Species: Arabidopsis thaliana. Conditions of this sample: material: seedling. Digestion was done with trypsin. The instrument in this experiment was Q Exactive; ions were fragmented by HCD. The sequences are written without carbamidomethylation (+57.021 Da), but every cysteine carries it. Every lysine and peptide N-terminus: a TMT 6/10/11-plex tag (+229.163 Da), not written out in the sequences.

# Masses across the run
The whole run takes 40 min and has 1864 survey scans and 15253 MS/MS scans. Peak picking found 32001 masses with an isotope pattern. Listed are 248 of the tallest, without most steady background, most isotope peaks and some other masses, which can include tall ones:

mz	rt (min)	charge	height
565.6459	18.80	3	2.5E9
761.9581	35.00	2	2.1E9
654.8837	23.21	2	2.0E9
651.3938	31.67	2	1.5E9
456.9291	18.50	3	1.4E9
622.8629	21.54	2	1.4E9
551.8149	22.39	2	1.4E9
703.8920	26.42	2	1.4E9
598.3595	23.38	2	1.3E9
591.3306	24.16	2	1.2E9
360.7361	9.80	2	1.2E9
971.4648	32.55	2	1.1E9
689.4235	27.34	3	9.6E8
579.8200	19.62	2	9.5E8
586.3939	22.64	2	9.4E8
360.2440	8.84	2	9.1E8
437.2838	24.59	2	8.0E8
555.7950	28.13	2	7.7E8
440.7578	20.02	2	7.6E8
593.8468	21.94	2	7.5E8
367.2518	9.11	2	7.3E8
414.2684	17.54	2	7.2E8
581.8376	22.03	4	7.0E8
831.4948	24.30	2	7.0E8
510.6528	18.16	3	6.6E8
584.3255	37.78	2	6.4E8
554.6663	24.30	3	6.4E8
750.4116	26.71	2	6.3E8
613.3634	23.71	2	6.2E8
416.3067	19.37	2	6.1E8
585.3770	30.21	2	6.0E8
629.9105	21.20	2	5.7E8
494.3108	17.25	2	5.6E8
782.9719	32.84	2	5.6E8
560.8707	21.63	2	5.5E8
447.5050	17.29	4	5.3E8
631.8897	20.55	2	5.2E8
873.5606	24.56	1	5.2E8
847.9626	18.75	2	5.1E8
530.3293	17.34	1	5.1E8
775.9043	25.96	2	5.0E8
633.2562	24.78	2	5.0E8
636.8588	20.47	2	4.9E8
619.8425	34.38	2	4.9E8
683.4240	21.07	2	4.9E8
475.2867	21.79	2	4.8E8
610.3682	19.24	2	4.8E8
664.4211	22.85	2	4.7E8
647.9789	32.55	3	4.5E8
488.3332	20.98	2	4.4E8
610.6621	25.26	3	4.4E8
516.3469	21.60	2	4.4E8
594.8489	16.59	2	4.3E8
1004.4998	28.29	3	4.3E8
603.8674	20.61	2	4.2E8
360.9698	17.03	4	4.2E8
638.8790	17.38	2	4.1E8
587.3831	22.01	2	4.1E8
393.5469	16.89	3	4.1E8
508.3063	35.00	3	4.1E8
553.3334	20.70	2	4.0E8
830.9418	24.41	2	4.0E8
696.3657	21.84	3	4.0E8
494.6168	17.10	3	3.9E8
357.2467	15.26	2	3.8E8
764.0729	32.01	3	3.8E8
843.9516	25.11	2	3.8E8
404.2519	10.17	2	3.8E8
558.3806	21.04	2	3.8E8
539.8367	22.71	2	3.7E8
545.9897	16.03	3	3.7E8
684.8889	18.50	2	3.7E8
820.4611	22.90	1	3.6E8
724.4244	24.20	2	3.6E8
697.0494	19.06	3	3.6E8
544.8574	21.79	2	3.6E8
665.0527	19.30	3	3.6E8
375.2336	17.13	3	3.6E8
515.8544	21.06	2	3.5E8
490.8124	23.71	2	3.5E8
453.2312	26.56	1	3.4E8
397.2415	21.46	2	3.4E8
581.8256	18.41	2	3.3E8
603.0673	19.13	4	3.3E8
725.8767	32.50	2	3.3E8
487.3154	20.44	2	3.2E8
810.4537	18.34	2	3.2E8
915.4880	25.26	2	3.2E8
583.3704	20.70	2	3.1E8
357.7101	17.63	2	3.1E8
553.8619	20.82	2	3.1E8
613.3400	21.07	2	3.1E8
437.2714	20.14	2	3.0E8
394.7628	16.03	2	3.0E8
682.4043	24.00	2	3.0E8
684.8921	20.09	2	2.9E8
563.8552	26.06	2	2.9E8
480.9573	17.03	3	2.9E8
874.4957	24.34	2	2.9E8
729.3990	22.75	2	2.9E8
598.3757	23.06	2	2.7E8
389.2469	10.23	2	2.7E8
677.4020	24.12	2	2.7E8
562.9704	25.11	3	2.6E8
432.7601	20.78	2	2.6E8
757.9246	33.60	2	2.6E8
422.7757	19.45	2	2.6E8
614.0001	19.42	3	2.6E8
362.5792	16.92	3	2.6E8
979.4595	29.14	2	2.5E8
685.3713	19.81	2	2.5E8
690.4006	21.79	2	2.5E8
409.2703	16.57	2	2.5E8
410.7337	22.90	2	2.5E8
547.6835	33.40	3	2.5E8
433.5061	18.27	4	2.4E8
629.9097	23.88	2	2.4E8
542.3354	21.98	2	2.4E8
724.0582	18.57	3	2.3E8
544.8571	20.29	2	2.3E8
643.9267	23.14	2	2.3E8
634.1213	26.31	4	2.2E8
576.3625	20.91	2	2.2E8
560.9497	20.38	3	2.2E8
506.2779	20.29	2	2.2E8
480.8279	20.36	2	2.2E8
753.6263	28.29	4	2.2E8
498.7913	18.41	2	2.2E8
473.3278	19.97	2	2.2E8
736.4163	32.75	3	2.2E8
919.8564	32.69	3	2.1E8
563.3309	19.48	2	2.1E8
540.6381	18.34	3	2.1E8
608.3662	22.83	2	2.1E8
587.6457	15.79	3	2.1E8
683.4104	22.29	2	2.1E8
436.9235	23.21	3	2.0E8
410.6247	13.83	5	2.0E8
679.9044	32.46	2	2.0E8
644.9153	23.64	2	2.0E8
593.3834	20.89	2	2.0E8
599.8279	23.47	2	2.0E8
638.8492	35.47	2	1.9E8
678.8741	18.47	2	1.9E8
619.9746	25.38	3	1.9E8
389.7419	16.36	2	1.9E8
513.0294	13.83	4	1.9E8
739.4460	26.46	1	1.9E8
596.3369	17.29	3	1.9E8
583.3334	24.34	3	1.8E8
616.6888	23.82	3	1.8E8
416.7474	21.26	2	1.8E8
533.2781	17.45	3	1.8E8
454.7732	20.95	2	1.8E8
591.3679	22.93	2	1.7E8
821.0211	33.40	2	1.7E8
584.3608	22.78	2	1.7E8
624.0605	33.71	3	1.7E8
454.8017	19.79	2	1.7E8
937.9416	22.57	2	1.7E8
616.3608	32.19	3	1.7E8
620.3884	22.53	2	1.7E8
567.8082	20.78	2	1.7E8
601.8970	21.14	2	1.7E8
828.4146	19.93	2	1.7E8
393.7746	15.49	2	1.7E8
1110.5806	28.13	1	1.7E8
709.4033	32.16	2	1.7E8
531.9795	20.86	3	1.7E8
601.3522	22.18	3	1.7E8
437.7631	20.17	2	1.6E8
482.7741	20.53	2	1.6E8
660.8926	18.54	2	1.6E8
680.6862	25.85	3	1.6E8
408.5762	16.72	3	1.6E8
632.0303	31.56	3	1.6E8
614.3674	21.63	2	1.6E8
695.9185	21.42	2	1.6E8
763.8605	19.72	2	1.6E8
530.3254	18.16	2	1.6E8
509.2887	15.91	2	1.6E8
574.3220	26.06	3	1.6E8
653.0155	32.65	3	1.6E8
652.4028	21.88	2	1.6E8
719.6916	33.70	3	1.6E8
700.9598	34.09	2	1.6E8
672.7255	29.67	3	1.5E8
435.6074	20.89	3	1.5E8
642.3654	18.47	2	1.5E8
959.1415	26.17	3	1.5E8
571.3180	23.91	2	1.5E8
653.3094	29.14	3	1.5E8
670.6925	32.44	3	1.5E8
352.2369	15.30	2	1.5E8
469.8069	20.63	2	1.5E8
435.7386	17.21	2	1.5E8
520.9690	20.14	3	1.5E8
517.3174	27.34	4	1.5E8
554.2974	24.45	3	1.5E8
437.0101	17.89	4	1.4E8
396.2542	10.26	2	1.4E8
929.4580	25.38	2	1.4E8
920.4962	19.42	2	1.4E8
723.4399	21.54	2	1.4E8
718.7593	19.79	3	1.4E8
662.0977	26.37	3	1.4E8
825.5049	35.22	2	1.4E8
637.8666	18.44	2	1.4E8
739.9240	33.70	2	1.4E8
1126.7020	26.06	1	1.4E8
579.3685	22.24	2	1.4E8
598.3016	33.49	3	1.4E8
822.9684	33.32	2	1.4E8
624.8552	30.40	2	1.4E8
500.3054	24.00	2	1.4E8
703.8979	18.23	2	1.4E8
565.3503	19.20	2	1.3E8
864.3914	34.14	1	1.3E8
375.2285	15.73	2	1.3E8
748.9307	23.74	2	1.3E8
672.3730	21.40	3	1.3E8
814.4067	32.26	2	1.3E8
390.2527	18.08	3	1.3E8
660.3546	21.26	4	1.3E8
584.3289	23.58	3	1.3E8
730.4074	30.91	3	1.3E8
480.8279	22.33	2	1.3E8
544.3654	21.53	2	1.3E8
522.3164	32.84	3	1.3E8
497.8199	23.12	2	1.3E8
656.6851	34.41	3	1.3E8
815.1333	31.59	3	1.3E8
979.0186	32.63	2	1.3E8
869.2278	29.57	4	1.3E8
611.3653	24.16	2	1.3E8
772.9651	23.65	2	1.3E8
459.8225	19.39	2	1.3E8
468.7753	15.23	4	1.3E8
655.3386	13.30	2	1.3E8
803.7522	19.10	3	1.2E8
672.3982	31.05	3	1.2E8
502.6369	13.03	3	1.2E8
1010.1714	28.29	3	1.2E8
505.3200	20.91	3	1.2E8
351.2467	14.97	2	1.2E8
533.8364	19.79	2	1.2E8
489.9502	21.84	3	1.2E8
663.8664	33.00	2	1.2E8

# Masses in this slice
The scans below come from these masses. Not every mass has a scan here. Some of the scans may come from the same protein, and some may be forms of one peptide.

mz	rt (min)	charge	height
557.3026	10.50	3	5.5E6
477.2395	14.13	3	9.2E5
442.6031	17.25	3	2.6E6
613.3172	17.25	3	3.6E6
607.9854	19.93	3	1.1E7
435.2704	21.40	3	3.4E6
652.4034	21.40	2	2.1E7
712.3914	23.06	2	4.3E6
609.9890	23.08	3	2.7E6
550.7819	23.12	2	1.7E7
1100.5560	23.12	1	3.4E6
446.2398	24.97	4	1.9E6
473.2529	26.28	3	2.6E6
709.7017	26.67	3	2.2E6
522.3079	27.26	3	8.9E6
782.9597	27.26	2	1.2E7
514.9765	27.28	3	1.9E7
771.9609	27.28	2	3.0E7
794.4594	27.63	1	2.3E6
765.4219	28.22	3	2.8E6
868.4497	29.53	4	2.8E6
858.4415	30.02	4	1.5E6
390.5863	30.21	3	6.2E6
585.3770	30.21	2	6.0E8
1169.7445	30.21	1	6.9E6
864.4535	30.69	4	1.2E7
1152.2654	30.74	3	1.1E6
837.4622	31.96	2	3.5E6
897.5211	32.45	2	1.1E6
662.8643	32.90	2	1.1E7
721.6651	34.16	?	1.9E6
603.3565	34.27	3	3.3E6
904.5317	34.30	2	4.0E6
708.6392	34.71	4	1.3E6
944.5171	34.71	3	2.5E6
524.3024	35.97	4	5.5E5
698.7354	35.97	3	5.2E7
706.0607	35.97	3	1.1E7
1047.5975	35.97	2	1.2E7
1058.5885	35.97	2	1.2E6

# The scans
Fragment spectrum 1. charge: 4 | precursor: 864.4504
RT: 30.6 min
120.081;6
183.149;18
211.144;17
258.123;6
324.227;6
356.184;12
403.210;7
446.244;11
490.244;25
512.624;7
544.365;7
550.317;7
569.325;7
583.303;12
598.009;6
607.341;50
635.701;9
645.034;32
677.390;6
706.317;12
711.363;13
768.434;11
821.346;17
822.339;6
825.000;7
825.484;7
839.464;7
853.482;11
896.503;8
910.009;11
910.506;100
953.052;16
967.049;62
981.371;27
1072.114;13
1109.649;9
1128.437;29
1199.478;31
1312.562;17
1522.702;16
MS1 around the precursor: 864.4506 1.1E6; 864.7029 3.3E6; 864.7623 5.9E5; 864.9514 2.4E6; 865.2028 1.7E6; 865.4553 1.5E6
Fragment matches: 403.210 -> y_3, 490.244 -> y_4, 706.317 -> y_6, 821.346 -> y_7, 981.371 -> y_8, 1128.437 -> y_9, 1199.478 -> y_10, 1312.562 -> y_11, 1522.702 -> y_13, 446.244 -> b_2, 583.303 -> b_3, 711.363 -> b_4, 356.184 -> b_4^2, 768.434 -> b_10^2, 512.624 -> b_10^3, 550.317 -> b_11^3, 853.482 -> b_12^2, 569.325 -> b_12^3, 910.506 -> b_13^2, 607.341 -> b_13^3, 967.049 -> b_14^2, 645.034 -> b_14^3, 677.390 -> b_15^3, 1072.114 -> b_16^2, 825.484 -> b_19^3, 183.149 -> PI-CO internal, 211.144 -> PI internal, 324.227 -> IPI internal, 120.081 -> Imm-F
Top candidate: TDHQPIKEGALGNIPIIAFCDTDSPMR
Est. probability: 0.99
Other possibilities: nothing close
Protein: Small ribosomal subunit protein uS2z (RPSaA, Q08682)

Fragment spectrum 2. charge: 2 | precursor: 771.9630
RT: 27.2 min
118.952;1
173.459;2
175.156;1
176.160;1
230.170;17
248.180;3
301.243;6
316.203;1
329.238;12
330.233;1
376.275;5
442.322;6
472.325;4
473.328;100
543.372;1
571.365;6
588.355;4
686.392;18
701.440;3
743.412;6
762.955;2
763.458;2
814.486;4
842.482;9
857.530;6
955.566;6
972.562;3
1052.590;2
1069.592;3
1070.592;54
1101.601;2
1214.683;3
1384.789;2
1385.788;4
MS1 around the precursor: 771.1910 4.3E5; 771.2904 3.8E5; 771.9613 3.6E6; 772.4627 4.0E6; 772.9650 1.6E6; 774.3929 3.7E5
Fragment matches: 376.275 -> y_1, 473.328 -> y_2, 588.355 -> y_3, 701.440 -> y_4, 857.530 -> y_6, 972.562 -> y_7, 1101.601 -> y_8, 1214.683 -> y_9, 329.238 -> b_1, 442.322 -> b_2, 571.365 -> b_3, 686.392 -> b_4, 743.412 -> b_5, 842.482 -> b_6, 955.566 -> b_7, 1070.592 -> b_8, 1052.590 -> b_8-H2O, 301.243 -> a_1, 543.372 -> a_3, 814.486 -> a_6, 762.955 -> prec-H2O^2, 230.170 -> tag ion, 763.458 -> prec-H2O^2 13C
Top candidate: VLEDGVLDPK
Est. probability: 0.99
Other possibilities: nothing close
Protein: ATP sulfurylase 2 (APS2, Q43870)

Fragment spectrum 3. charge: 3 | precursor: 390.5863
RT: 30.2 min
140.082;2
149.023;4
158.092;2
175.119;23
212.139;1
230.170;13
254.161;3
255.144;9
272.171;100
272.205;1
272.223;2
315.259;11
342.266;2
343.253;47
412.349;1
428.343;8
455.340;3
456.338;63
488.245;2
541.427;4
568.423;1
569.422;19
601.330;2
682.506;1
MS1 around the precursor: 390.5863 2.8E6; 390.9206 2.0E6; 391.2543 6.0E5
Fragment matches: 175.119 -> y_1, 272.171 -> y_2, 488.245 -> y_4, 601.330 -> y_5, 343.253 -> b_1, 456.338 -> b_2, 569.422 -> b_3, 682.506 -> b_4, 158.092 -> y_1-NH3, 254.161 -> y_2-H2O, 255.144 -> y_2-NH3, 315.259 -> a_1, 428.343 -> a_2, 541.427 -> a_3, 230.170 -> tag ion
Top candidate: LLILTDPR
Est. probability: 0.99
Other possibilities: nothing close
Protein: Small ribosomal subunit protein uS2z (RPSaA, Q08682) (or a close relative)

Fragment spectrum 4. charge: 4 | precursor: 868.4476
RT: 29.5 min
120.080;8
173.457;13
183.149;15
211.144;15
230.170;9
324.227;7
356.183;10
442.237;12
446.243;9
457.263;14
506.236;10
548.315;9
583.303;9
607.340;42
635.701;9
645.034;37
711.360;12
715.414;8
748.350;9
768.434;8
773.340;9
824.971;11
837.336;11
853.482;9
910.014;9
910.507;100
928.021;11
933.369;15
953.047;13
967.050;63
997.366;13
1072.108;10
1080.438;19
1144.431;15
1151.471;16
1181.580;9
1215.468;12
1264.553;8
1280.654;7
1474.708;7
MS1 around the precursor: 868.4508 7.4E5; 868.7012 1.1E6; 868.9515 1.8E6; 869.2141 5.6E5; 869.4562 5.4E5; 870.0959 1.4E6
Compared with scan 1, the neutral mass is about 15.99 Da heavier. Recurring here: that scan's b_4^2, b_10^2, b_12^2, b_13^2, b_13^3, b_14^2, b_14^3 and b_16^2. Moved by the same mass: that scan's y_4 to 506.236, y_7 to 837.336, y_8 to 997.366, y_9 to 1144.431, y_10 to 1215.468.
Fragment matches: 506.236 -> y_4, 837.336 -> y_7, 997.366 -> y_8, 1144.431 -> y_9, 1215.468 -> y_10, 446.243 -> b_2, 583.303 -> b_3, 711.360 -> b_4, 356.183 -> b_4^2, 768.434 -> b_10^2, 824.971 -> b_11^2, 853.482 -> b_12^2, 910.507 -> b_13^2, 607.340 -> b_13^3, 967.050 -> b_14^2, 645.034 -> b_14^3, 1072.108 -> b_16^2, 442.237 -> y_4-CH4SO, 773.340 -> y_7-CH4SO, 933.369 -> y_8-CH4SO, 1080.438 -> y_9-CH4SO, 1151.471 -> y_10-CH4SO, 1264.553 -> y_11-CH4SO, 183.149 -> PI-CO internal, 211.144 -> PI internal, 324.227 -> IPI internal, 120.080 -> Imm-F, 230.170 -> tag ion
Top candidate: TDHQPIKEGALGNIPIIAFCDTDSPM(ox)R
Est. probability: 0.99
Other possibilities: nothing close
Protein: Small ribosomal subunit protein uS2z (RPSaA, Q08682)

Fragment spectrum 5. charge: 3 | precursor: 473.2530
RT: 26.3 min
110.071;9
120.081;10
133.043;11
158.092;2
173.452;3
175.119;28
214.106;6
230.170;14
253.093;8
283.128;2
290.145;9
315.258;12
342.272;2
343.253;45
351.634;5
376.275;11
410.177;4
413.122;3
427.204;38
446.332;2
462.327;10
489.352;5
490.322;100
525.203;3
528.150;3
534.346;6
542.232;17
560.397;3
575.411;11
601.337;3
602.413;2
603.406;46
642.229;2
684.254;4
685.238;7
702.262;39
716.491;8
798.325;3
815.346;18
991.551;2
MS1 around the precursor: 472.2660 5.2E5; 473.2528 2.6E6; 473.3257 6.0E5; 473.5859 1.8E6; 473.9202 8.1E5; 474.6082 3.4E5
Fragment matches: 175.119 -> y_1, 290.145 -> y_2, 427.204 -> y_3, 214.106 -> y_3^2, 542.232 -> y_4, 702.262 -> y_5, 351.634 -> y_5^2, 815.346 -> y_6, 343.253 -> b_1, 490.322 -> b_2, 603.406 -> b_3, 716.491 -> b_4, 991.551 -> b_6, 158.092 -> y_1-NH3, 410.177 -> y_3-NH3, 525.203 -> y_4-NH3, 684.254 -> y_5-H2O, 685.238 -> y_5-NH3, 798.325 -> y_6-NH3, 315.258 -> a_1, 462.327 -> a_2, 575.411 -> a_3, 253.093 -> DH internal, 413.122 -> CDH internal, 528.150 -> CDHD internal, 110.071 -> Imm-H, 120.081 -> Imm-F, 133.043 -> Imm-C(cam), 230.170 -> tag ion
Top candidate: IFILCDHDR
Est. probability: 0.99
Other possibilities: nothing close
Protein: Mitochondrial Rho GTPase 1 (MIRO1, Q8RXF8)

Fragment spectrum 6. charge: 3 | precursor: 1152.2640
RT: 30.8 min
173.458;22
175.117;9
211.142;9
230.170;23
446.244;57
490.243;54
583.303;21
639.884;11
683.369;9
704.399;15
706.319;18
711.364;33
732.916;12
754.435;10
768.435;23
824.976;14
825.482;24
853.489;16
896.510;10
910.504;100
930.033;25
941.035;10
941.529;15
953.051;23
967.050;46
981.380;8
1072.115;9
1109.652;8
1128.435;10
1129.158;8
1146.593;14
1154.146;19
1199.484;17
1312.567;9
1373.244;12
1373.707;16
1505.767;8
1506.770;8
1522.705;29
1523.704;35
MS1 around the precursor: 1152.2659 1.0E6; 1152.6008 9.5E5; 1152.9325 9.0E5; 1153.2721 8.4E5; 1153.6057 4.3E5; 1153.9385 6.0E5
Same neutral mass as scan 1, at another charge and at about the same time. Shared peaks include scan 1's b_16^2, y_4, y_6, y_8, y_9, y_10, y_11 and y_13.
Fragment matches: 175.117 -> y_1, 490.243 -> y_4, 706.319 -> y_6, 981.380 -> y_8, 1128.435 -> y_9, 1199.484 -> y_10, 1312.567 -> y_11, 1522.705 -> y_13, 446.244 -> b_2, 583.303 -> b_3, 711.364 -> b_4, 639.884 -> b_7^2, 704.399 -> b_8^2, 732.916 -> b_9^2, 768.435 -> b_10^2, 824.976 -> b_11^2, 853.489 -> b_12^2, 910.504 -> b_13^2, 967.050 -> b_14^2, 1072.115 -> b_16^2, 683.369 -> a_4, 1146.593 -> prec-NH3^3, 211.142 -> PI internal, 230.170 -> tag ion, 825.482 -> b_11^2 13C, 1523.704 -> y_13 13C
Top candidate: TDHQPIKEGALGNIPIIAFCDTDSPMR
Est. probability: 0.99
Other possibilities: nothing close
Protein: Small ribosomal subunit protein uS2z (RPSaA, Q08682)

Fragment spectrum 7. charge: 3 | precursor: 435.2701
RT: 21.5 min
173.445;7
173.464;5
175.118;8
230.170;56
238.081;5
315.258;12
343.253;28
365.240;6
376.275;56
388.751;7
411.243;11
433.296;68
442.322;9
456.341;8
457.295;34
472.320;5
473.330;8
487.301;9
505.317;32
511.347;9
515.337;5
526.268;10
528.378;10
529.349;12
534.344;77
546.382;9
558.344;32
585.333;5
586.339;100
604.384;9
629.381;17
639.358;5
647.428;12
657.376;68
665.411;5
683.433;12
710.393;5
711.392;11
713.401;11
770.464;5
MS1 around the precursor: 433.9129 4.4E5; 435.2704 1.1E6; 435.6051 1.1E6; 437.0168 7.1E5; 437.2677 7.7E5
Fragment matches: 376.275 -> y_1, 433.296 -> y_2, 534.344 -> y_3, 647.428 -> y_4, 343.253 -> b_1, 457.295 -> b_2, 586.339 -> b_3, 657.376 -> b_4, 770.464 -> b_5, 315.258 -> a_1, 558.344 -> a_3, 629.381 -> a_4, 230.170 -> tag ion
Top candidate: INEAITGK
Est. probability: 0.99
Other possibilities: nothing close
Protein: Glyoxylate/succinic semialdehyde reductase 1 (GLYR1, Q9LSV0)

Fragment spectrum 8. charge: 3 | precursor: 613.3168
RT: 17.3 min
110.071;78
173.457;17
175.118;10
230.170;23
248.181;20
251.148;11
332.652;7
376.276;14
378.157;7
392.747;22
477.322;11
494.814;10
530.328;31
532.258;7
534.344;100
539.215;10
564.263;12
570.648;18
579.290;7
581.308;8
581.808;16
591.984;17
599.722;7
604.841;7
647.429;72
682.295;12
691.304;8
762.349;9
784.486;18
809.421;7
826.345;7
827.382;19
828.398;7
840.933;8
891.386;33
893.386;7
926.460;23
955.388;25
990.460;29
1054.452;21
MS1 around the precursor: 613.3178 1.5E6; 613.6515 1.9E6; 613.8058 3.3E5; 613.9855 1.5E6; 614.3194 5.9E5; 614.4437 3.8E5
Fragment matches: 376.276 -> y_1, 477.322 -> y_2, 534.344 -> y_3, 647.429 -> y_4, 784.486 -> y_5, 392.747 -> y_5^2, 826.345 -> b_5, 955.388 -> b_6, 1054.452 -> b_7, 762.349 -> b_5-CH4SO, 891.386 -> b_6-CH4SO, 990.460 -> b_7-CH4SO, 591.984 -> prec-CH4SO^3, 251.148 -> HL internal, 110.071 -> Imm-H, 230.170 -> tag ion
Top candidate: M(ox)M(ox)CAAEVHLGTK
Est. probability: 0.99
Other possibilities: nothing close
Protein: Small ribosomal subunit protein uS2z (RPSaA, Q08682)

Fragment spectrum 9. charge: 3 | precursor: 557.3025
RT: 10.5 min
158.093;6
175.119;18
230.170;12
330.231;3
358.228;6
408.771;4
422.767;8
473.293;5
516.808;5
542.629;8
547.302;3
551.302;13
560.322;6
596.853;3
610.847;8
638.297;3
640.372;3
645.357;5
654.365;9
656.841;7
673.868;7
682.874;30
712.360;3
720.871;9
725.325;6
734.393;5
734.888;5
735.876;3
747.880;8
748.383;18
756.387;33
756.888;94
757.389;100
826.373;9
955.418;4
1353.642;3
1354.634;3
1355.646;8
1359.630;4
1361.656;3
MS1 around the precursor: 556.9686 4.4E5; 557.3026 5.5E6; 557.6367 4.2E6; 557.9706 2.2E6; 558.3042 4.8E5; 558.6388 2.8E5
Fragment matches: 175.119 -> y_1, 638.297 -> y_6, 725.325 -> y_7, 826.373 -> y_8, 955.418 -> y_9, 656.841 -> y_10^2, 358.228 -> b_1, 422.767 -> b_3^2, 473.293 -> b_4^2, 516.808 -> b_5^2, 560.322 -> b_6^2, 610.847 -> b_7^2, 654.365 -> b_8^2, 682.874 -> b_9^2, 158.093 -> y_1-NH3, 645.357 -> b_8-H2O^2, 673.868 -> b_9-H2O^2, 330.231 -> a_1, 551.302 -> prec-H2O^3, 230.170 -> tag ion
Top candidate: QKETSSTSGMR
Est. probability: 0.99
Other possibilities: nothing close
Protein: Diphosphomevalonate decarboxylase MVD1, peroxisomal (MVD1, O23722) (or a close relative)

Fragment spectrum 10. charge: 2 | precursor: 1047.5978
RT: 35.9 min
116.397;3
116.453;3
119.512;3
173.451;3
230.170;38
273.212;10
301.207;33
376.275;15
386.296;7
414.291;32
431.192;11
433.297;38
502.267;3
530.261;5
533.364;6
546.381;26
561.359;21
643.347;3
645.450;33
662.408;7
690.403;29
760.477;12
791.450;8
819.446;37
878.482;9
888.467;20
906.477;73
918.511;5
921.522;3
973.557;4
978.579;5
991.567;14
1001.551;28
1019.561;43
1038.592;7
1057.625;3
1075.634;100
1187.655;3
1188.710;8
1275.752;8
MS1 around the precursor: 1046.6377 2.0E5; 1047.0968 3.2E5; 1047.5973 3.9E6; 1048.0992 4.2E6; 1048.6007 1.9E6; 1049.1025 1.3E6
Fragment matches: 376.275 -> y_1, 433.297 -> y_2, 546.381 -> y_3, 645.450 -> y_4, 760.477 -> y_5, 978.579 -> y_7, 1075.634 -> y_8, 1188.710 -> y_9, 1275.752 -> y_10, 301.207 -> b_1, 414.291 -> b_2, 561.359 -> b_3, 690.403 -> b_4, 819.446 -> b_5, 906.477 -> b_6, 1019.561 -> b_7, 1187.655 -> b_9, 1057.625 -> y_8-H2O, 888.467 -> b_6-H2O, 1001.551 -> b_7-H2O, 273.212 -> a_1, 386.296 -> a_2, 533.364 -> a_3, 662.408 -> a_4, 791.450 -> a_5, 878.482 -> a_6, 991.567 -> a_7, 1038.592 -> prec-H2O^2, 431.192 -> PAFD internal, 530.261 -> PAFDV internal, 643.347 -> PAFDVL internal, 230.170 -> tag ion
Top candidate: ALFEESIPAFDVLGK
Est. probability: 0.99
Other possibilities: nothing close
Protein: Glyoxylate/succinic semialdehyde reductase 1 (GLYR1, Q9LSV0)

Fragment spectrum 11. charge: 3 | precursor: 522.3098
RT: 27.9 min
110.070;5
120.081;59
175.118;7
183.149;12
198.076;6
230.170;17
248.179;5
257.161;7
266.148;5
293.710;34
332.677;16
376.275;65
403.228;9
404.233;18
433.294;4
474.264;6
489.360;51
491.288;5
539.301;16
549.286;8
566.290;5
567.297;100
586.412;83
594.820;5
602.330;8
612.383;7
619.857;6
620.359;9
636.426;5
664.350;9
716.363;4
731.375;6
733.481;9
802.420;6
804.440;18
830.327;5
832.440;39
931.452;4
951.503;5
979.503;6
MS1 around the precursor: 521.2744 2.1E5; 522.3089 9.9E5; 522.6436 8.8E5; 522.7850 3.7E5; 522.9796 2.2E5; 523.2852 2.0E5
Fragment matches: 376.275 -> y_1, 489.360 -> y_2, 586.412 -> y_3, 293.710 -> y_3^2, 733.481 -> y_4, 404.233 -> b_2, 567.297 -> b_3, 664.350 -> b_4, 832.440 -> b_6, 979.503 -> b_7, 549.286 -> b_3-H2O, 539.301 -> a_3, 804.440 -> a_6, 266.148 -> PPA internal, 120.081 -> Imm-F, 230.170 -> tag ion
Top candidate: SSYPPAFPLK
Est. probability: 0.99
Other possibilities: nothing close
Protein: Glyoxylate/succinic semialdehyde reductase 1 (GLYR1, Q9LSV0)
Further peaks fit a co-eluting peptide: SGLDEAEFLK [z=3] - 602.330 -> b_4, 636.426 -> y_3, 731.375 -> b_5, 931.452 -> b_7

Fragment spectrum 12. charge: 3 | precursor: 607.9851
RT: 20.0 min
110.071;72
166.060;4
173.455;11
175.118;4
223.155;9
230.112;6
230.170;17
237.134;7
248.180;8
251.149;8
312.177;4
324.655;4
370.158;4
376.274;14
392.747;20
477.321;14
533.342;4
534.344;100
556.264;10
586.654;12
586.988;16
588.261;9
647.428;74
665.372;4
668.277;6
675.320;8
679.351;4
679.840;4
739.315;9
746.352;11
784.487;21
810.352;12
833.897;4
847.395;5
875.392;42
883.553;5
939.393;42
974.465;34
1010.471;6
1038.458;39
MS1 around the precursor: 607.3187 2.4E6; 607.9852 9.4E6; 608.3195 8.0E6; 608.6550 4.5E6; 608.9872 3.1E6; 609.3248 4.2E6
Relative to scan 8, the neutral mass is about 16.00 Da lighter. The peaks in common include scan 8's y_1, y_2, y_3, y_4, y_5 and y_5^2. Moved by the same mass: that scan's b_5 to 810.352, b_6 to 939.393, b_7 to 1038.458.
Fragment matches: 376.274 -> y_1, 477.321 -> y_2, 534.344 -> y_3, 647.428 -> y_4, 784.487 -> y_5, 392.747 -> y_5^2, 883.553 -> y_6, 668.277 -> b_3, 739.315 -> b_4, 810.352 -> b_5, 939.393 -> b_6, 1038.458 -> b_7, 588.261 -> b_8^2, 675.320 -> b_4-CH4SO, 746.352 -> b_5-CH4SO, 875.392 -> b_6-CH4SO, 974.465 -> b_7-CH4SO, 1010.471 -> a_7, 586.654 -> prec-CH4SO^3, 223.155 -> HL-CO internal, 237.134 -> VH internal, 251.149 -> HL internal, 110.071 -> Imm-H, 230.170 -> tag ion, 586.988 -> prec-CH4SO^3 13C
Top candidate: M(ox)MCAAEVHLGTK
Est. probability: 0.75
Other possibilities: MM(ox)CAAEVHLGTK, 0.25
Positional isomers that this scan does not fully resolve.
Protein: Small ribosomal subunit protein uS2z (RPSaA, Q08682)

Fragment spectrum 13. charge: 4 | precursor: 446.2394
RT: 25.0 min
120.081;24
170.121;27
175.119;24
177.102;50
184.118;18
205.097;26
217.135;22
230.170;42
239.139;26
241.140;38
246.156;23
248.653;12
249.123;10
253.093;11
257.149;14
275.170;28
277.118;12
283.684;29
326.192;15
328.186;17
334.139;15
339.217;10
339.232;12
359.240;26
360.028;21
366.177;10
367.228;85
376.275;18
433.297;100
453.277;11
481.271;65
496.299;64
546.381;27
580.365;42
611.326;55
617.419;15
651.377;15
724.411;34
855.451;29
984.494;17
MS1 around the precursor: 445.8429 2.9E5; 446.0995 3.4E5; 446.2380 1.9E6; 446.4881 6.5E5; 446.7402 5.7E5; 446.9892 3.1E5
Fragment matches: 175.119 -> y_1, 246.156 -> y_2, 359.240 -> y_3, 496.299 -> y_4, 248.653 -> y_4^2, 611.326 -> y_5, 724.411 -> y_6, 855.451 -> y_7, 984.494 -> y_8, 367.228 -> b_1, 184.118 -> b_1^2, 481.271 -> b_2, 241.140 -> b_2^2, 651.377 -> b_4, 326.192 -> b_4^2, 339.232 -> a_1, 453.277 -> a_2, 177.102 -> GF-CO internal, 205.097 -> GF internal, 249.123 -> FE-CO internal, 253.093 -> DH internal, 277.118 -> FE internal, 334.139 -> GFE internal, 366.177 -> IDH internal, 120.081 -> Imm-F, 230.170 -> tag ion
Top candidate: HNIGFEMIDHIAR
Est. probability: 0.99
Other possibilities: nothing close
Protein: Chloroplastic group IIB intron splicing facilitator CRS2-A, chloroplastic (CRS2A, Q9FKN4)

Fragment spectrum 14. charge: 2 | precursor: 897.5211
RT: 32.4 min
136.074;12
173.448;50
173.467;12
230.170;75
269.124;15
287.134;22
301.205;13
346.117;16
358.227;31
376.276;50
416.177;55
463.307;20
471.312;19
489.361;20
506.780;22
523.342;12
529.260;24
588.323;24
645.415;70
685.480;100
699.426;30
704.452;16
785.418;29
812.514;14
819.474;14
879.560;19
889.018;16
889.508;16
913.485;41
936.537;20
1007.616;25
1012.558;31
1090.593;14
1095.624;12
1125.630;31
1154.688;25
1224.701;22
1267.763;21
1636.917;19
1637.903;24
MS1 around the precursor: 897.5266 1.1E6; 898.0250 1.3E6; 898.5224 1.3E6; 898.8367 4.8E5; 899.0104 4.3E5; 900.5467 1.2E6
Fragment matches: 376.276 -> y_1, 463.307 -> y_2, 704.452 -> y_4, 819.474 -> y_5, 1095.624 -> y_7, 358.227 -> b_1, 471.312 -> b_2, 699.426 -> b_4, 812.514 -> b_5, 1090.593 -> b_7, 889.018 -> prec-NH3^2, 136.074 -> Imm-Y, 230.170 -> tag ion
Top candidate: QIIDLYDQISK
Est. probability: 0.99
Other possibilities: nothing close
Protein: Nicotianamine synthase 1 (NAS1, Q9FF79)

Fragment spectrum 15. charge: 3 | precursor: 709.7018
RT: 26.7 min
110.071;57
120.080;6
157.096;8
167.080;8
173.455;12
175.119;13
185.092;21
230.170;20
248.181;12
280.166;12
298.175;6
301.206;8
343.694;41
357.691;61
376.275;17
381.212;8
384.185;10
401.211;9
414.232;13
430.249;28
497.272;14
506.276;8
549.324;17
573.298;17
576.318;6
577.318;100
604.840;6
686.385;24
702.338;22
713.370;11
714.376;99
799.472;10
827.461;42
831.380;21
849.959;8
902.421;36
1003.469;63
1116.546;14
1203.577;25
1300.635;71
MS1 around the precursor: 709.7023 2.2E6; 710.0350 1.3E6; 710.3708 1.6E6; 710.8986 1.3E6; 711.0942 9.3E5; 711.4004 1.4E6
Fragment matches: 175.119 -> y_1, 401.211 -> y_3, 573.298 -> y_5, 702.338 -> y_6, 831.380 -> y_7, 902.421 -> y_8, 1003.469 -> y_9, 1116.546 -> y_10, 1203.577 -> y_11, 1300.635 -> y_12, 301.206 -> b_1, 430.249 -> b_2, 577.318 -> b_3, 714.376 -> b_4, 357.691 -> b_4^2, 827.461 -> b_5, 414.232 -> b_5^2, 506.276 -> b_7^2, 384.185 -> y_3-NH3, 497.272 -> b_7-H2O^2, 549.324 -> a_3, 686.385 -> a_4, 157.096 -> PS-CO internal, 167.080 -> PS-H2O internal, 185.092 -> PS internal, 280.166 -> LPS-H2O internal, 298.175 -> LPS internal, 110.071 -> Imm-H, 120.080 -> Imm-F, 230.170 -> tag ion
Top candidate: AEFHLPSITAEEATPER
Est. probability: 0.99
Other possibilities: nothing close
Protein: AP-1 complex subunit mu-2 (AP1M2, O22715)

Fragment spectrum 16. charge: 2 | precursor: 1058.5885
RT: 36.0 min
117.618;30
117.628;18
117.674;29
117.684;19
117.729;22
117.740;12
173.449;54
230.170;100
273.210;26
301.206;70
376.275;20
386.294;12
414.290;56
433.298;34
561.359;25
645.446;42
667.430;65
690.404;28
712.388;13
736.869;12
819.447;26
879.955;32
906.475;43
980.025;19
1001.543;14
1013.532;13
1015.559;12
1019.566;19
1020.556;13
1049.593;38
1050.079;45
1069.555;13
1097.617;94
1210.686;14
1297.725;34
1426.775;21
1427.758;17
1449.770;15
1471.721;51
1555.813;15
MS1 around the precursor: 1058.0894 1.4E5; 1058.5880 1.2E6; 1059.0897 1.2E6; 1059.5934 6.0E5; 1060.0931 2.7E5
Against scan 10, this peptide measures about 21.98 Da heavier. The peaks in common include that scan's b_3, b_4, b_5, b_6, b_7, y_1, y_2 and y_4. Shifted by that mass: scan 10's y_8 to 1097.617, y_9 to 1210.686, y_10 to 1297.725.
Fragment matches: 376.275 -> y_1, 433.298 -> y_2, 645.446 -> y_4, 1097.617 -> y_8, 1210.686 -> y_9, 1297.725 -> y_10, 1426.775 -> y_11, 1555.813 -> y_12, 301.206 -> b_1, 414.290 -> b_2, 561.359 -> b_3, 690.404 -> b_4, 819.447 -> b_5, 906.475 -> b_6, 1019.566 -> b_7, 1471.721 -> b_11, 1001.543 -> b_7-H2O, 273.210 -> a_1, 386.294 -> a_2, 1049.593 -> prec-H2O^2, 1050.079 -> prec-NH3^2, 230.170 -> tag ion
Top candidate: ALFEESIPAFDVLGK with a sodium ion in place of a proton (+21.982 Da) (unlocalised)
Est. probability: 0.90
Other possibilities: nothing close
Protein: Glyoxylate/succinic semialdehyde reductase 1 (GLYR1, Q9LSV0)

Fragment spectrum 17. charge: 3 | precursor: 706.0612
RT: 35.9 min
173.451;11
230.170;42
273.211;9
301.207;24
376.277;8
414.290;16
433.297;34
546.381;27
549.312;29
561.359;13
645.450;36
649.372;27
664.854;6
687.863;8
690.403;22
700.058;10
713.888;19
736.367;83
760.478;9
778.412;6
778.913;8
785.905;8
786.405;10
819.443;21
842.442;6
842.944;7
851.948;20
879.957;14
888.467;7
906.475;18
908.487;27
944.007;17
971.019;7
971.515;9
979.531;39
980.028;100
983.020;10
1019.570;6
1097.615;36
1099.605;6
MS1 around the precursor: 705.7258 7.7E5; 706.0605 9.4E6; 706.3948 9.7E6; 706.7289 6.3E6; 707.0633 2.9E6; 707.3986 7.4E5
Same neutral mass as scan 16, at another charge and at about the same time. Shared peaks include scan 16's b_3, b_4, b_5, b_6, y_1, y_2, y_4 and y_8.
Fragment matches: 376.277 -> y_1, 433.297 -> y_2, 546.381 -> y_3, 645.450 -> y_4, 1097.615 -> y_8, 549.312 -> y_8^2, 649.372 -> y_10^2, 713.888 -> y_11^2, 778.412 -> y_12^2, 851.948 -> y_13^2, 908.487 -> y_14^2, 301.207 -> b_1, 414.290 -> b_2, 561.359 -> b_3, 690.403 -> b_4, 819.443 -> b_5, 906.475 -> b_6, 842.944 -> y_13-H2O^2, 888.467 -> b_6-H2O, 273.211 -> a_1, 700.058 -> prec-H2O^3, 230.170 -> tag ion, 778.913 -> y_12^2 13C
Top candidate: ALFEESIPAFDVLGK plus a sodium ion in place of a proton (+21.982 Da), site not determined
Est. probability: 0.90
Other possibilities: nothing close
Protein: Glyoxylate/succinic semialdehyde reductase 1 (GLYR1, Q9LSV0)

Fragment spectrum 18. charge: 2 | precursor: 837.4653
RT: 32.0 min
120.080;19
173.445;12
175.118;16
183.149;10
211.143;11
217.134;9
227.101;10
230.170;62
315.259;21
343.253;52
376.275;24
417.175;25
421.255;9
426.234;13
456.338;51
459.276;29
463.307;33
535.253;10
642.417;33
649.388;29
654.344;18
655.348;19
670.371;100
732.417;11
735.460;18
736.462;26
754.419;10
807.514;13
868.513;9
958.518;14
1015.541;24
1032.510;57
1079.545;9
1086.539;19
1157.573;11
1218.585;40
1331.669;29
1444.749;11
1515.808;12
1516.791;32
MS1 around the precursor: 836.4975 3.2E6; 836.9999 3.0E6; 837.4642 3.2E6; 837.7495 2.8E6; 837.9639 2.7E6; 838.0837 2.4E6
Fragment matches: 175.118 -> y_1, 421.255 -> y_3, 1032.510 -> y_8, 1218.585 -> y_9, 1331.669 -> y_10, 343.253 -> b_1, 456.338 -> b_2, 642.417 -> b_3, 868.513 -> b_5, 315.259 -> a_1, 120.080 -> Imm-F, 230.170 -> tag ion
Top candidate: LIWPEQQEFVR
Est. probability: 0.99
Other possibilities: nothing close
Protein: Phytyl ester synthase 1, chloroplastic (PES1, Q9ZVN2)

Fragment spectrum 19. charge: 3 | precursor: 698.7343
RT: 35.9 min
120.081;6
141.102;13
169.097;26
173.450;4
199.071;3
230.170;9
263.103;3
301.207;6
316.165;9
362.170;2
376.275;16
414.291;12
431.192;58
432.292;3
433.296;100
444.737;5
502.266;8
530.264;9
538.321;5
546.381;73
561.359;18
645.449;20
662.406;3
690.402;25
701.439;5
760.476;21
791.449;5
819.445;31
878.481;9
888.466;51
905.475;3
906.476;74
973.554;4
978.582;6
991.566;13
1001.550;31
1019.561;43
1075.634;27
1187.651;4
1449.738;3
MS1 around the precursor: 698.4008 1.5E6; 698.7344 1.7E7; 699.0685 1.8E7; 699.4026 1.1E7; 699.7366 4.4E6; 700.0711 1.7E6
The same neutral mass as scan 10, in a different charge state and at about the same time. Shared peaks include scan 10's b_9, y_1, y_2, y_3, y_4, y_5, y_7 and y_8.
Fragment matches: 376.275 -> y_1, 433.296 -> y_2, 546.381 -> y_3, 645.449 -> y_4, 760.476 -> y_5, 978.582 -> y_7, 1075.634 -> y_8, 538.321 -> y_8^2, 301.207 -> b_1, 414.291 -> b_2, 561.359 -> b_3, 690.402 -> b_4, 819.445 -> b_5, 906.476 -> b_6, 1019.561 -> b_7, 1187.651 -> b_9, 1449.738 -> b_11, 888.466 -> b_6-H2O, 1001.550 -> b_7-H2O, 662.406 -> a_4, 791.449 -> a_5, 878.481 -> a_6, 991.566 -> a_7, 141.102 -> PA-CO internal, 169.097 -> PA internal, 263.103 -> FD internal, 316.165 -> PAF internal, 362.170 -> FDV internal, 431.192 -> PAFD internal, 530.264 -> PAFDV internal, 120.081 -> Imm-F, 230.170 -> tag ion
Top candidate: ALFEESIPAFDVLGK
Est. probability: 0.99
Other possibilities: nothing close
Protein: Glyoxylate/succinic semialdehyde reductase 1 (GLYR1, Q9LSV0)

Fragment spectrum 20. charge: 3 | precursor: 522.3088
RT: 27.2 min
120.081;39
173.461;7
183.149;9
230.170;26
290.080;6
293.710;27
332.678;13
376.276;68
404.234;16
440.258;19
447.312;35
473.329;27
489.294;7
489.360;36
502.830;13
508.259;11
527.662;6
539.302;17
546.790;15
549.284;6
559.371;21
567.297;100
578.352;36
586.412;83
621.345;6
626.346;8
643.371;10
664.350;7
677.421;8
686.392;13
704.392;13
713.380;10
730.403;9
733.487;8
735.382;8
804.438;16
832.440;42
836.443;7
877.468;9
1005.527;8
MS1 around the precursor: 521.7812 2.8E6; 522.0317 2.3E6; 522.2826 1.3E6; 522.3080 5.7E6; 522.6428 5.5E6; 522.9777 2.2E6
The same precursor as scan 11. Recurring here: that scan's b_3, b_4, b_6, y_1, y_2, y_3, y_3^2 and y_4.
Fragment matches: 376.276 -> y_1, 489.360 -> y_2, 586.412 -> y_3, 293.710 -> y_3^2, 733.487 -> y_4, 404.234 -> b_2, 567.297 -> b_3, 664.350 -> b_4, 832.440 -> b_6, 549.284 -> b_3-H2O, 539.302 -> a_3, 120.081 -> Imm-F, 230.170 -> tag ion
Top candidate: SSYPPAFPLK
Est. probability: 0.99
Other possibilities: nothing close
Protein: Glyoxylate/succinic semialdehyde reductase 1 (GLYR1, Q9LSV0)

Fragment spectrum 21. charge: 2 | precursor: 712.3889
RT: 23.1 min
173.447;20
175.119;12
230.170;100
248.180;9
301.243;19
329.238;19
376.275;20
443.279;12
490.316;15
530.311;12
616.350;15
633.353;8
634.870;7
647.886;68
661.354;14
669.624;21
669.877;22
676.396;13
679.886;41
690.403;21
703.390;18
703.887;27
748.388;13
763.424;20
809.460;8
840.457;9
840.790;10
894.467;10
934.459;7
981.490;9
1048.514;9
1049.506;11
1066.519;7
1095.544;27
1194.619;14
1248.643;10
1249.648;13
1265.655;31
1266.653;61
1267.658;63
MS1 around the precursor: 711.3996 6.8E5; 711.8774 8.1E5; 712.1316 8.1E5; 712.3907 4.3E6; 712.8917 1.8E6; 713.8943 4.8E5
Fragment matches: 376.275 -> y_1, 490.316 -> y_2, 676.396 -> y_3, 763.424 -> y_4, 894.467 -> y_5, 981.490 -> y_6, 1095.544 -> y_7, 329.238 -> b_1, 443.279 -> b_2, 530.311 -> b_3, 661.354 -> b_4, 748.388 -> b_5, 934.459 -> b_6, 1048.514 -> b_7, 301.243 -> a_1, 633.353 -> a_4, 703.390 -> prec-H2O^2, 703.887 -> prec-NH3^2, 230.170 -> tag ion
Top candidate: VNSMSWNK
Est. probability: 0.99
Other possibilities: nothing close
Protein: Serine carboxypeptidase-like 42 (SCPL42, Q9FH05)

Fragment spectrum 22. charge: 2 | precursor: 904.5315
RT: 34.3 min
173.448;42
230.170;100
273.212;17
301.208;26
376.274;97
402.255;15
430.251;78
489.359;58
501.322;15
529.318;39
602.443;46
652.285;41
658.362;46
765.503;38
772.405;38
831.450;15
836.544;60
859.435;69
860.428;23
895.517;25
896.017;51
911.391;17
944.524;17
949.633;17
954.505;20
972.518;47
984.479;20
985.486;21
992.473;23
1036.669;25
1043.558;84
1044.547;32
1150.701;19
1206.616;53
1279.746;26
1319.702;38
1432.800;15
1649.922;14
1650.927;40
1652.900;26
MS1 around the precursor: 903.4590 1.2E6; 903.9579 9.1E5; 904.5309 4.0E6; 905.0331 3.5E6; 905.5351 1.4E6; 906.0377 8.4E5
Fragment matches: 376.274 -> y_1, 489.359 -> y_2, 602.443 -> y_3, 765.503 -> y_4, 836.544 -> y_5, 949.633 -> y_6, 1036.669 -> y_7, 1150.701 -> y_8, 1279.746 -> y_9, 301.208 -> b_1, 430.251 -> b_2, 529.318 -> b_3, 658.362 -> b_4, 772.405 -> b_5, 859.435 -> b_6, 972.518 -> b_7, 1043.558 -> b_8, 1206.616 -> b_9, 1319.702 -> b_10, 1432.800 -> b_11, 954.505 -> b_7-H2O, 273.212 -> a_1, 402.255 -> a_2, 501.322 -> a_3, 944.524 -> a_7, 895.517 -> prec-H2O^2, 896.017 -> prec-NH3^2, 230.170 -> tag ion
Top candidate: AEVENSIAYLLK
Est. probability: 0.99
Other possibilities: nothing close
Protein: Phytyl ester synthase 1, chloroplastic (PES1, Q9ZVN2)

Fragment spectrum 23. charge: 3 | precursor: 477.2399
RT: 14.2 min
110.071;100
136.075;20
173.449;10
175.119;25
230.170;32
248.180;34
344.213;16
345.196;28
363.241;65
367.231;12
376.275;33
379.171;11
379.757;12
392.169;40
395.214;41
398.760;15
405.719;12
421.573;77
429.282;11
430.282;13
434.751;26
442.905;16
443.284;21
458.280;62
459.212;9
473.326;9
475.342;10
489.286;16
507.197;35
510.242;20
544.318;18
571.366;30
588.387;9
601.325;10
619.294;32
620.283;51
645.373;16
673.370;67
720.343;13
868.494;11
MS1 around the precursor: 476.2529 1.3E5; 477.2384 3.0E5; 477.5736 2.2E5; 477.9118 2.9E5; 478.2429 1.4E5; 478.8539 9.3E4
Fragment matches: 175.119 -> y_1, 392.169 -> y_3, 507.197 -> y_4, 620.283 -> y_5, 379.171 -> y_6^2, 344.213 -> b_1, 443.284 -> b_2, 673.370 -> b_4, 405.719 -> b_5^2, 619.294 -> b_9-H2O^2, 645.373 -> a_4, 110.071 -> Imm-H, 230.170 -> tag ion
Top candidate: NVTEHLN(deam)GCR
Est. probability: 0.99
Other possibilities: nothing close
Protein: Chloroplastic group IIB intron splicing facilitator CRS2-A, chloroplastic (CRS2A, Q9FKN4)

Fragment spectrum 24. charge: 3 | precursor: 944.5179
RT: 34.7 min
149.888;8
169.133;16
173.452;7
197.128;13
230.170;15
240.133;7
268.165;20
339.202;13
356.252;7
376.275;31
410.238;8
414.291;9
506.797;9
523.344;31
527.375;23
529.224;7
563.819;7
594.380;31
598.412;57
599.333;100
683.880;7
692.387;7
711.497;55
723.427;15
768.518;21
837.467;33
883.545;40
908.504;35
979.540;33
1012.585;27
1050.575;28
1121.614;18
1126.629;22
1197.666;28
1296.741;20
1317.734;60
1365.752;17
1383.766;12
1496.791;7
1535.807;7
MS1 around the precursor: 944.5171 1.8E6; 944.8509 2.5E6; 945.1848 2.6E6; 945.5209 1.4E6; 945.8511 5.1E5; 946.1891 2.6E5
Fragment matches: 376.275 -> y_1, 523.344 -> y_2, 594.380 -> y_3, 723.427 -> y_4, 837.467 -> y_5, 908.504 -> y_6, 979.540 -> y_7, 1050.575 -> y_8, 1121.614 -> y_9, 1317.734 -> y_11, 1535.807 -> y_13, 414.291 -> b_2, 527.375 -> b_3, 598.412 -> b_4, 711.497 -> b_5, 768.518 -> b_6, 883.545 -> b_7, 1012.585 -> b_8, 1126.629 -> b_9, 1197.666 -> b_10, 1296.741 -> b_11, 1383.766 -> b_12, 1365.752 -> b_12-H2O, 1496.791 -> b_13-H2O, 169.133 -> PV-CO internal, 197.128 -> PV internal, 268.165 -> PVA internal, 339.202 -> PVAA internal, 410.238 -> PVAAA internal, 230.170 -> tag ion
Top candidate: LALALGDENAVSMPVAAAANEAFK
Est. probability: 0.99
Other possibilities: nothing close
Protein: Glyoxylate/succinic semialdehyde reductase 1 (GLYR1, Q9LSV0)

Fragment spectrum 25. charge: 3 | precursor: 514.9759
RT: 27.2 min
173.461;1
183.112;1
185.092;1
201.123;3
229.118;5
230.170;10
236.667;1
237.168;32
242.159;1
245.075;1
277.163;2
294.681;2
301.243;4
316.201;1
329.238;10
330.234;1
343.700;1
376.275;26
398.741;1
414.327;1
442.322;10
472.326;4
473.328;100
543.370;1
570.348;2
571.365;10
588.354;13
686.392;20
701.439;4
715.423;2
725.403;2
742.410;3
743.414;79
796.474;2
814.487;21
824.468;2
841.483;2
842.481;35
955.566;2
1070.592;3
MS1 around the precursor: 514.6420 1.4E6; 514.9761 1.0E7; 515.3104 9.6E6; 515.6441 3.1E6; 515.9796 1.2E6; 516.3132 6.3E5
Same neutral mass as scan 2, at another charge and at about the same time. Recurring here: scan 2's b_5, b_6, b_7, b_8, y_1, y_2, y_3 and y_4.
Fragment matches: 376.275 -> y_1, 473.328 -> y_2, 237.168 -> y_2^2, 588.354 -> y_3, 294.681 -> y_3^2, 701.439 -> y_4, 329.238 -> b_1, 442.322 -> b_2, 571.365 -> b_3, 686.392 -> b_4, 743.414 -> b_5, 842.481 -> b_6, 955.566 -> b_7, 1070.592 -> b_8, 570.348 -> y_3-H2O, 725.403 -> b_5-H2O, 824.468 -> b_6-H2O, 301.243 -> a_1, 414.327 -> a_2, 543.370 -> a_3, 715.423 -> a_5, 814.487 -> a_6, 201.123 -> LD-CO internal, 229.118 -> LD internal, 245.075 -> ED internal, 230.170 -> tag ion
Top candidate: VLEDGVLDPK
Est. probability: 0.99
Other possibilities: nothing close
Protein: ATP sulfurylase 2 (APS2, Q43870)

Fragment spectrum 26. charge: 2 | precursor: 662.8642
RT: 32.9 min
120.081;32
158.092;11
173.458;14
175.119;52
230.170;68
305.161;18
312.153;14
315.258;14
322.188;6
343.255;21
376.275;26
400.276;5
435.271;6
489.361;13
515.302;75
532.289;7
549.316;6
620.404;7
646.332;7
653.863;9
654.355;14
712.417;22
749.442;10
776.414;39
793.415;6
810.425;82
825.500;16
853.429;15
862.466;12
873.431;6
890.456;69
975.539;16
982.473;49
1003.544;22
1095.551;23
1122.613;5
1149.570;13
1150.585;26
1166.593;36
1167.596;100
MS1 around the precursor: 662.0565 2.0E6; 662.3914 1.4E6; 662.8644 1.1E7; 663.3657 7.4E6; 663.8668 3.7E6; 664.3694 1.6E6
Fragment matches: 175.119 -> y_1, 322.188 -> y_2, 435.271 -> y_3, 549.316 -> y_4, 810.425 -> y_6, 982.473 -> y_8, 343.255 -> b_1, 400.276 -> b_2, 515.302 -> b_3, 776.414 -> b_5, 890.456 -> b_6, 1003.544 -> b_7, 158.092 -> y_1-NH3, 305.161 -> y_2-NH3, 532.289 -> y_4-NH3, 646.332 -> y_5-NH3, 873.431 -> b_6-NH3, 315.258 -> a_1, 862.466 -> a_6, 653.863 -> prec-H2O^2, 654.355 -> prec-NH3^2, 120.081 -> Imm-F, 230.170 -> tag ion
Top candidate: LGDFNNLFR
Est. probability: 0.99
Other possibilities: nothing close
Protein: Mitochondrial Rho GTPase 1 (MIRO1, Q8RXF8)
Further peaks fit a co-eluting peptide: TPIGNLPVDVEMIK [z=3] - 376.275 -> y_1, 489.361 -> y_2, 620.404 -> y_3, 712.417 -> b_5, 749.442 -> y_4, 825.500 -> b_6

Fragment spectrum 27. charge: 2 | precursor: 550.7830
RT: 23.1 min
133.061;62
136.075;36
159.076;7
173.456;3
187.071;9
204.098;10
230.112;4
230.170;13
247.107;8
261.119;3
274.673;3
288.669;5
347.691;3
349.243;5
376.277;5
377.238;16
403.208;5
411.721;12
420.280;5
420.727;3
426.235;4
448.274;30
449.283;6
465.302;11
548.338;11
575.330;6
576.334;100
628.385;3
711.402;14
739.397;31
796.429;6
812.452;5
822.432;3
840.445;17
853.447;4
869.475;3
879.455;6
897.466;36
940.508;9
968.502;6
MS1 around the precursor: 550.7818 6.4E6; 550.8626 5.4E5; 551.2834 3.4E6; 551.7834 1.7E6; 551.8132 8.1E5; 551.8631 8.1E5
Fragment matches: 133.061 -> y_1, 204.098 -> y_2, 261.119 -> y_3, 377.238 -> b_1, 448.274 -> b_2, 576.334 -> b_3, 739.397 -> b_4, 840.445 -> b_5, 897.466 -> b_6, 968.502 -> b_7, 187.071 -> y_2-NH3, 822.432 -> b_5-H2O, 879.455 -> b_6-H2O, 349.243 -> a_1, 420.280 -> a_2, 548.338 -> a_3, 711.402 -> a_4, 812.452 -> a_5, 869.475 -> a_6, 940.508 -> a_7, 159.076 -> TG internal, 230.112 -> TGA internal, 136.075 -> Imm-Y, 230.170 -> tag ion
Top candidate: FAQYTGAN
Est. probability: 0.99
Other possibilities: nothing close
Protein: Small ribosomal subunit protein uS2z (RPSaA, Q08682)

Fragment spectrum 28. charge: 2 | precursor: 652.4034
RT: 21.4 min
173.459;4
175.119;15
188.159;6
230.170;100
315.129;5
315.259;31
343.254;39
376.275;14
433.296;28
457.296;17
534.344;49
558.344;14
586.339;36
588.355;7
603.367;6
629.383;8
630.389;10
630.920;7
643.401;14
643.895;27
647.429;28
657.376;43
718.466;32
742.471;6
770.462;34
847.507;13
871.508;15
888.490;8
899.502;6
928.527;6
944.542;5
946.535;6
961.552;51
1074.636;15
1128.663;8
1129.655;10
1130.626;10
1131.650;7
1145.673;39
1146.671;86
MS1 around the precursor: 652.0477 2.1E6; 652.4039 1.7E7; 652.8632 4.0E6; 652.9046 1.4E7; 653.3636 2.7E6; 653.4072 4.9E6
The same neutral mass as scan 7, at another charge and at about the same time. The peaks in common include that scan's b_2, b_3, b_4, b_5, y_1, y_2, y_3 and y_4.
Fragment matches: 376.275 -> y_1, 433.296 -> y_2, 534.344 -> y_3, 647.429 -> y_4, 718.466 -> y_5, 847.507 -> y_6, 961.552 -> y_7, 343.254 -> b_1, 457.296 -> b_2, 586.339 -> b_3, 657.376 -> b_4, 770.462 -> b_5, 871.508 -> b_6, 928.527 -> b_7, 315.259 -> a_1, 558.344 -> a_3, 629.383 -> a_4, 643.401 -> prec-H2O^2, 643.895 -> prec-NH3^2, 315.129 -> NEA internal, 230.170 -> tag ion
Top candidate: INEAITGK
Est. probability: 0.99
Other possibilities: nothing close
Protein: Glyoxylate/succinic semialdehyde reductase 1 (GLYR1, Q9LSV0)

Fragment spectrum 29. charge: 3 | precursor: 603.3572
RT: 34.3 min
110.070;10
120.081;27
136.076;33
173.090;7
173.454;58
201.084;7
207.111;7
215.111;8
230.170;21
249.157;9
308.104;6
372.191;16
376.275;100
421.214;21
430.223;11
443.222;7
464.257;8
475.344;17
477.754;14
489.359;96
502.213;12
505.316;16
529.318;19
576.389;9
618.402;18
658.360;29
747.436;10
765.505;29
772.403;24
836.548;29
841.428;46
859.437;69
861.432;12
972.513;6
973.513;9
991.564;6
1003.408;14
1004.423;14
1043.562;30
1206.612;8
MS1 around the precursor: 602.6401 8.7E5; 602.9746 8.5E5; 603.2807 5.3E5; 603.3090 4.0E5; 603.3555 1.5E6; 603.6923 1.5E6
Same neutral mass as scan 22, in a different charge state and at about the same time. The peaks in common include scan 22's b_6, b_7, b_8, b_9, y_1, y_2, y_4 and y_5.
Fragment matches: 376.275 -> y_1, 489.359 -> y_2, 765.505 -> y_4, 836.548 -> y_5, 529.318 -> b_3, 658.360 -> b_4, 772.403 -> b_5, 859.437 -> b_6, 972.513 -> b_7, 1043.562 -> b_8, 1206.612 -> b_9, 841.428 -> b_6-H2O, 136.076 -> Imm-Y, 230.170 -> tag ion
Top candidate: AEVENSIAYLLK
Est. probability: 0.99
Other possibilities: nothing close
Protein: Phytyl ester synthase 1, chloroplastic (PES1, Q9ZVN2)

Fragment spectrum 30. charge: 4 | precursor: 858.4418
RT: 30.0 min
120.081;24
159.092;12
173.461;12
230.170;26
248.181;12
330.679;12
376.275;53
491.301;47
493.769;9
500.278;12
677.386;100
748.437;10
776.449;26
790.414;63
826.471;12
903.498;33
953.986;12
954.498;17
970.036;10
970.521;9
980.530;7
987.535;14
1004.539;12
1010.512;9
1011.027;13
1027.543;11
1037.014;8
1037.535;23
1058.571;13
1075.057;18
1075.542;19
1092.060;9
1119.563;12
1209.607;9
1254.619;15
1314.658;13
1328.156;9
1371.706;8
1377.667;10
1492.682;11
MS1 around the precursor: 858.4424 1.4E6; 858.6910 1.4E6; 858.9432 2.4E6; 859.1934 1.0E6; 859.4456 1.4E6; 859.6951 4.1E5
Fragment matches: 376.275 -> y_1, 491.301 -> y_2, 677.386 -> y_3, 776.449 -> y_4, 980.530 -> y_6, 970.036 -> y_14^2, 1027.543 -> y_15^2, 1092.060 -> y_16^2, 790.414 -> b_6, 903.498 -> b_7, 1004.539 -> b_8, 1119.563 -> b_9, 1377.667 -> b_11, 1492.682 -> b_12, 953.986 -> b_14^2, 1010.512 -> b_15^2, 1075.057 -> b_16^2, 1254.619 -> b_21^2, 1328.156 -> b_22^2, 330.679 -> y_3-NH3^2, 120.081 -> Imm-F, 159.092 -> Imm-W, 230.170 -> tag ion
Top candidate: TSSGDILTDEEN(deam)GKIEGTGSGFVWDK
Est. probability: 0.98
Other possibilities: nothing close
Protein: Protease Do-like 5, chloroplastic (DEGP5, Q9SEL7)

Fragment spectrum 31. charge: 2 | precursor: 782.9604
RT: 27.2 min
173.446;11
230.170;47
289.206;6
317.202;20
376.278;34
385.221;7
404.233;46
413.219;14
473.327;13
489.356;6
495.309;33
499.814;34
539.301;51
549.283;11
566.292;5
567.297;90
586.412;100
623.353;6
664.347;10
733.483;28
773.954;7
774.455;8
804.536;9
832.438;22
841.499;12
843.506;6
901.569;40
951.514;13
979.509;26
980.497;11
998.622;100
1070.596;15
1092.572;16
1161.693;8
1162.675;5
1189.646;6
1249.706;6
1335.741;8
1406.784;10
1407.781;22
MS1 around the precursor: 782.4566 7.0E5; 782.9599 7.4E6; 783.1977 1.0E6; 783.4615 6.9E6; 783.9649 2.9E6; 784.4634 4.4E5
Same neutral mass as scan 11, in a different charge state. The peaks in common include that scan's b_3, b_4, b_6, b_7, y_1, y_2, y_3 and y_4.
Fragment matches: 376.278 -> y_1, 489.356 -> y_2, 586.412 -> y_3, 733.483 -> y_4, 901.569 -> y_6, 998.622 -> y_7, 499.814 -> y_7^2, 1161.693 -> y_8, 317.202 -> b_1, 404.233 -> b_2, 567.297 -> b_3, 664.347 -> b_4, 832.438 -> b_6, 979.509 -> b_7, 1189.646 -> b_9, 549.283 -> b_3-H2O, 289.206 -> a_1, 539.301 -> a_3, 951.514 -> a_7, 773.954 -> prec-H2O^2, 413.219 -> PPAF internal, 623.353 -> PPAFPL internal, 230.170 -> tag ion, 774.455 -> prec-H2O^2 13C
Top candidate: SSYPPAFPLK
Est. probability: 0.99
Other possibilities: nothing close
Protein: Glyoxylate/succinic semialdehyde reductase 1 (GLYR1, Q9LSV0)

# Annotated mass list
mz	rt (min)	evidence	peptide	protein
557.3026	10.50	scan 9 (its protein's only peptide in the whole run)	QKETSSTSGMR	MVD1 (or a close relative) (rests on one peptide)
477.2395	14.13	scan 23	NVTEHLN(deam)GCR	CRS2A
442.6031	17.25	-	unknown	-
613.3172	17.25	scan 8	M(ox)M(ox)CAAEVHLGTK	RPSaA
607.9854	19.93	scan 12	M(ox)MCAAEVHLGTK (site uncertain)	RPSaA
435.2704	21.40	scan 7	INEAITGK	GLYR1
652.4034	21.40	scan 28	INEAITGK	GLYR1
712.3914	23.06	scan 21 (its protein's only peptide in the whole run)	VNSMSWNK	SCPL42 (rests on one peptide)
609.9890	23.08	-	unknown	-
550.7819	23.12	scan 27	FAQYTGAN	RPSaA
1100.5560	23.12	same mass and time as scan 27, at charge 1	FAQYTGAN	RPSaA
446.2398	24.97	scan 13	HNIGFEMIDHIAR	CRS2A
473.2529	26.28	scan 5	IFILCDHDR	MIRO1
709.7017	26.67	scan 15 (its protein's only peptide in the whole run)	AEFHLPSITAEEATPER	AP1M2 (rests on one peptide)
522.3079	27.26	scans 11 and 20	SSYPPAFPLK	GLYR1
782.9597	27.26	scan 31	SSYPPAFPLK	GLYR1
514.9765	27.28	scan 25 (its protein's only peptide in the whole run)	VLEDGVLDPK	APS2 (rests on one peptide)
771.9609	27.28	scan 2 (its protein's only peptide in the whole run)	VLEDGVLDPK	APS2 (rests on one peptide)
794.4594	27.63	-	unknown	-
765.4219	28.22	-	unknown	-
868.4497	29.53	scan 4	TDHQPIKEGALGNIPIIAFCDTDSPM(ox)R	RPSaA
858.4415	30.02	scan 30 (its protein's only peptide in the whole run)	TSSGDILTDEEN(deam)GKIEGTGSGFVWDK	DEGP5 (rests on one peptide)
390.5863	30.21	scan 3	LLILTDPR	RPSaA (or a close relative)
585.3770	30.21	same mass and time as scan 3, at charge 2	LLILTDPR	RPSaA (or a close relative)
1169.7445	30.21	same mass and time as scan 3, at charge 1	LLILTDPR	RPSaA (or a close relative)
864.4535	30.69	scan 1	TDHQPIKEGALGNIPIIAFCDTDSPMR	RPSaA
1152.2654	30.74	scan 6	TDHQPIKEGALGNIPIIAFCDTDSPMR	RPSaA
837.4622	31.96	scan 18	LIWPEQQEFVR	PES1
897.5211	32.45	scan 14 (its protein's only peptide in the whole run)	QIIDLYDQISK	NAS1 (rests on one peptide)
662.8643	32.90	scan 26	LGDFNNLFR	MIRO1
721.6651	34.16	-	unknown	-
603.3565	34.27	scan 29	AEVENSIAYLLK	PES1
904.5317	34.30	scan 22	AEVENSIAYLLK	PES1
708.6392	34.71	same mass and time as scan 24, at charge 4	LALALGDENAVSMPVAAAANEAFK	GLYR1
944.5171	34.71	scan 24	LALALGDENAVSMPVAAAANEAFK	GLYR1
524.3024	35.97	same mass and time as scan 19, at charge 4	ALFEESIPAFDVLGK	GLYR1
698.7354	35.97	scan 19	ALFEESIPAFDVLGK	GLYR1
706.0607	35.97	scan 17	ALFEESIPAFDVLGK plus a sodium ion in place of a proton (+21.982 Da), site not determined	GLYR1
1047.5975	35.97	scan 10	ALFEESIPAFDVLGK	GLYR1
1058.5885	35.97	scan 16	ALFEESIPAFDVLGK with a sodium ion in place of a proton (+21.982 Da) (unlocalised)	GLYR1

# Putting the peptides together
- Scans 1, 3, 4, 6, 8, 12 and 27: 4 peptides of Small ribosomal subunit protein uS2z (RPSaA, Q08682). These scans cover residues 21-32, 94-101 and 125-159 of its 298 residues. 1 of the peptides could also come from a close relative.
- Scans 5 and 26: 2 peptides of Mitochondrial Rho GTPase 1 (MIRO1, Q8RXF8). These scans cover residues 206-214 and 579-587 of its 648 residues.
- Scans 7, 10, 11, 16, 17, 19, 20, 24, 28 and 31: 4 peptides of Glyoxylate/succinic semialdehyde reductase 1 (GLYR1, Q9LSV0). These scans cover residues 104-111, 141-155, 225-234 and 242-265 of its 289 residues.
- Scans 13 and 23: 2 peptides of Chloroplastic group IIB intron splicing facilitator CRS2-A, chloroplastic (CRS2A, Q9FKN4). These scans cover residues 69-81 and 166-175 of its 246 residues.
- Scans 18, 22 and 29: 2 peptides of Phytyl ester synthase 1, chloroplastic (PES1, Q9ZVN2). These scans cover residues 542-552 and 662-673 of its 704 residues.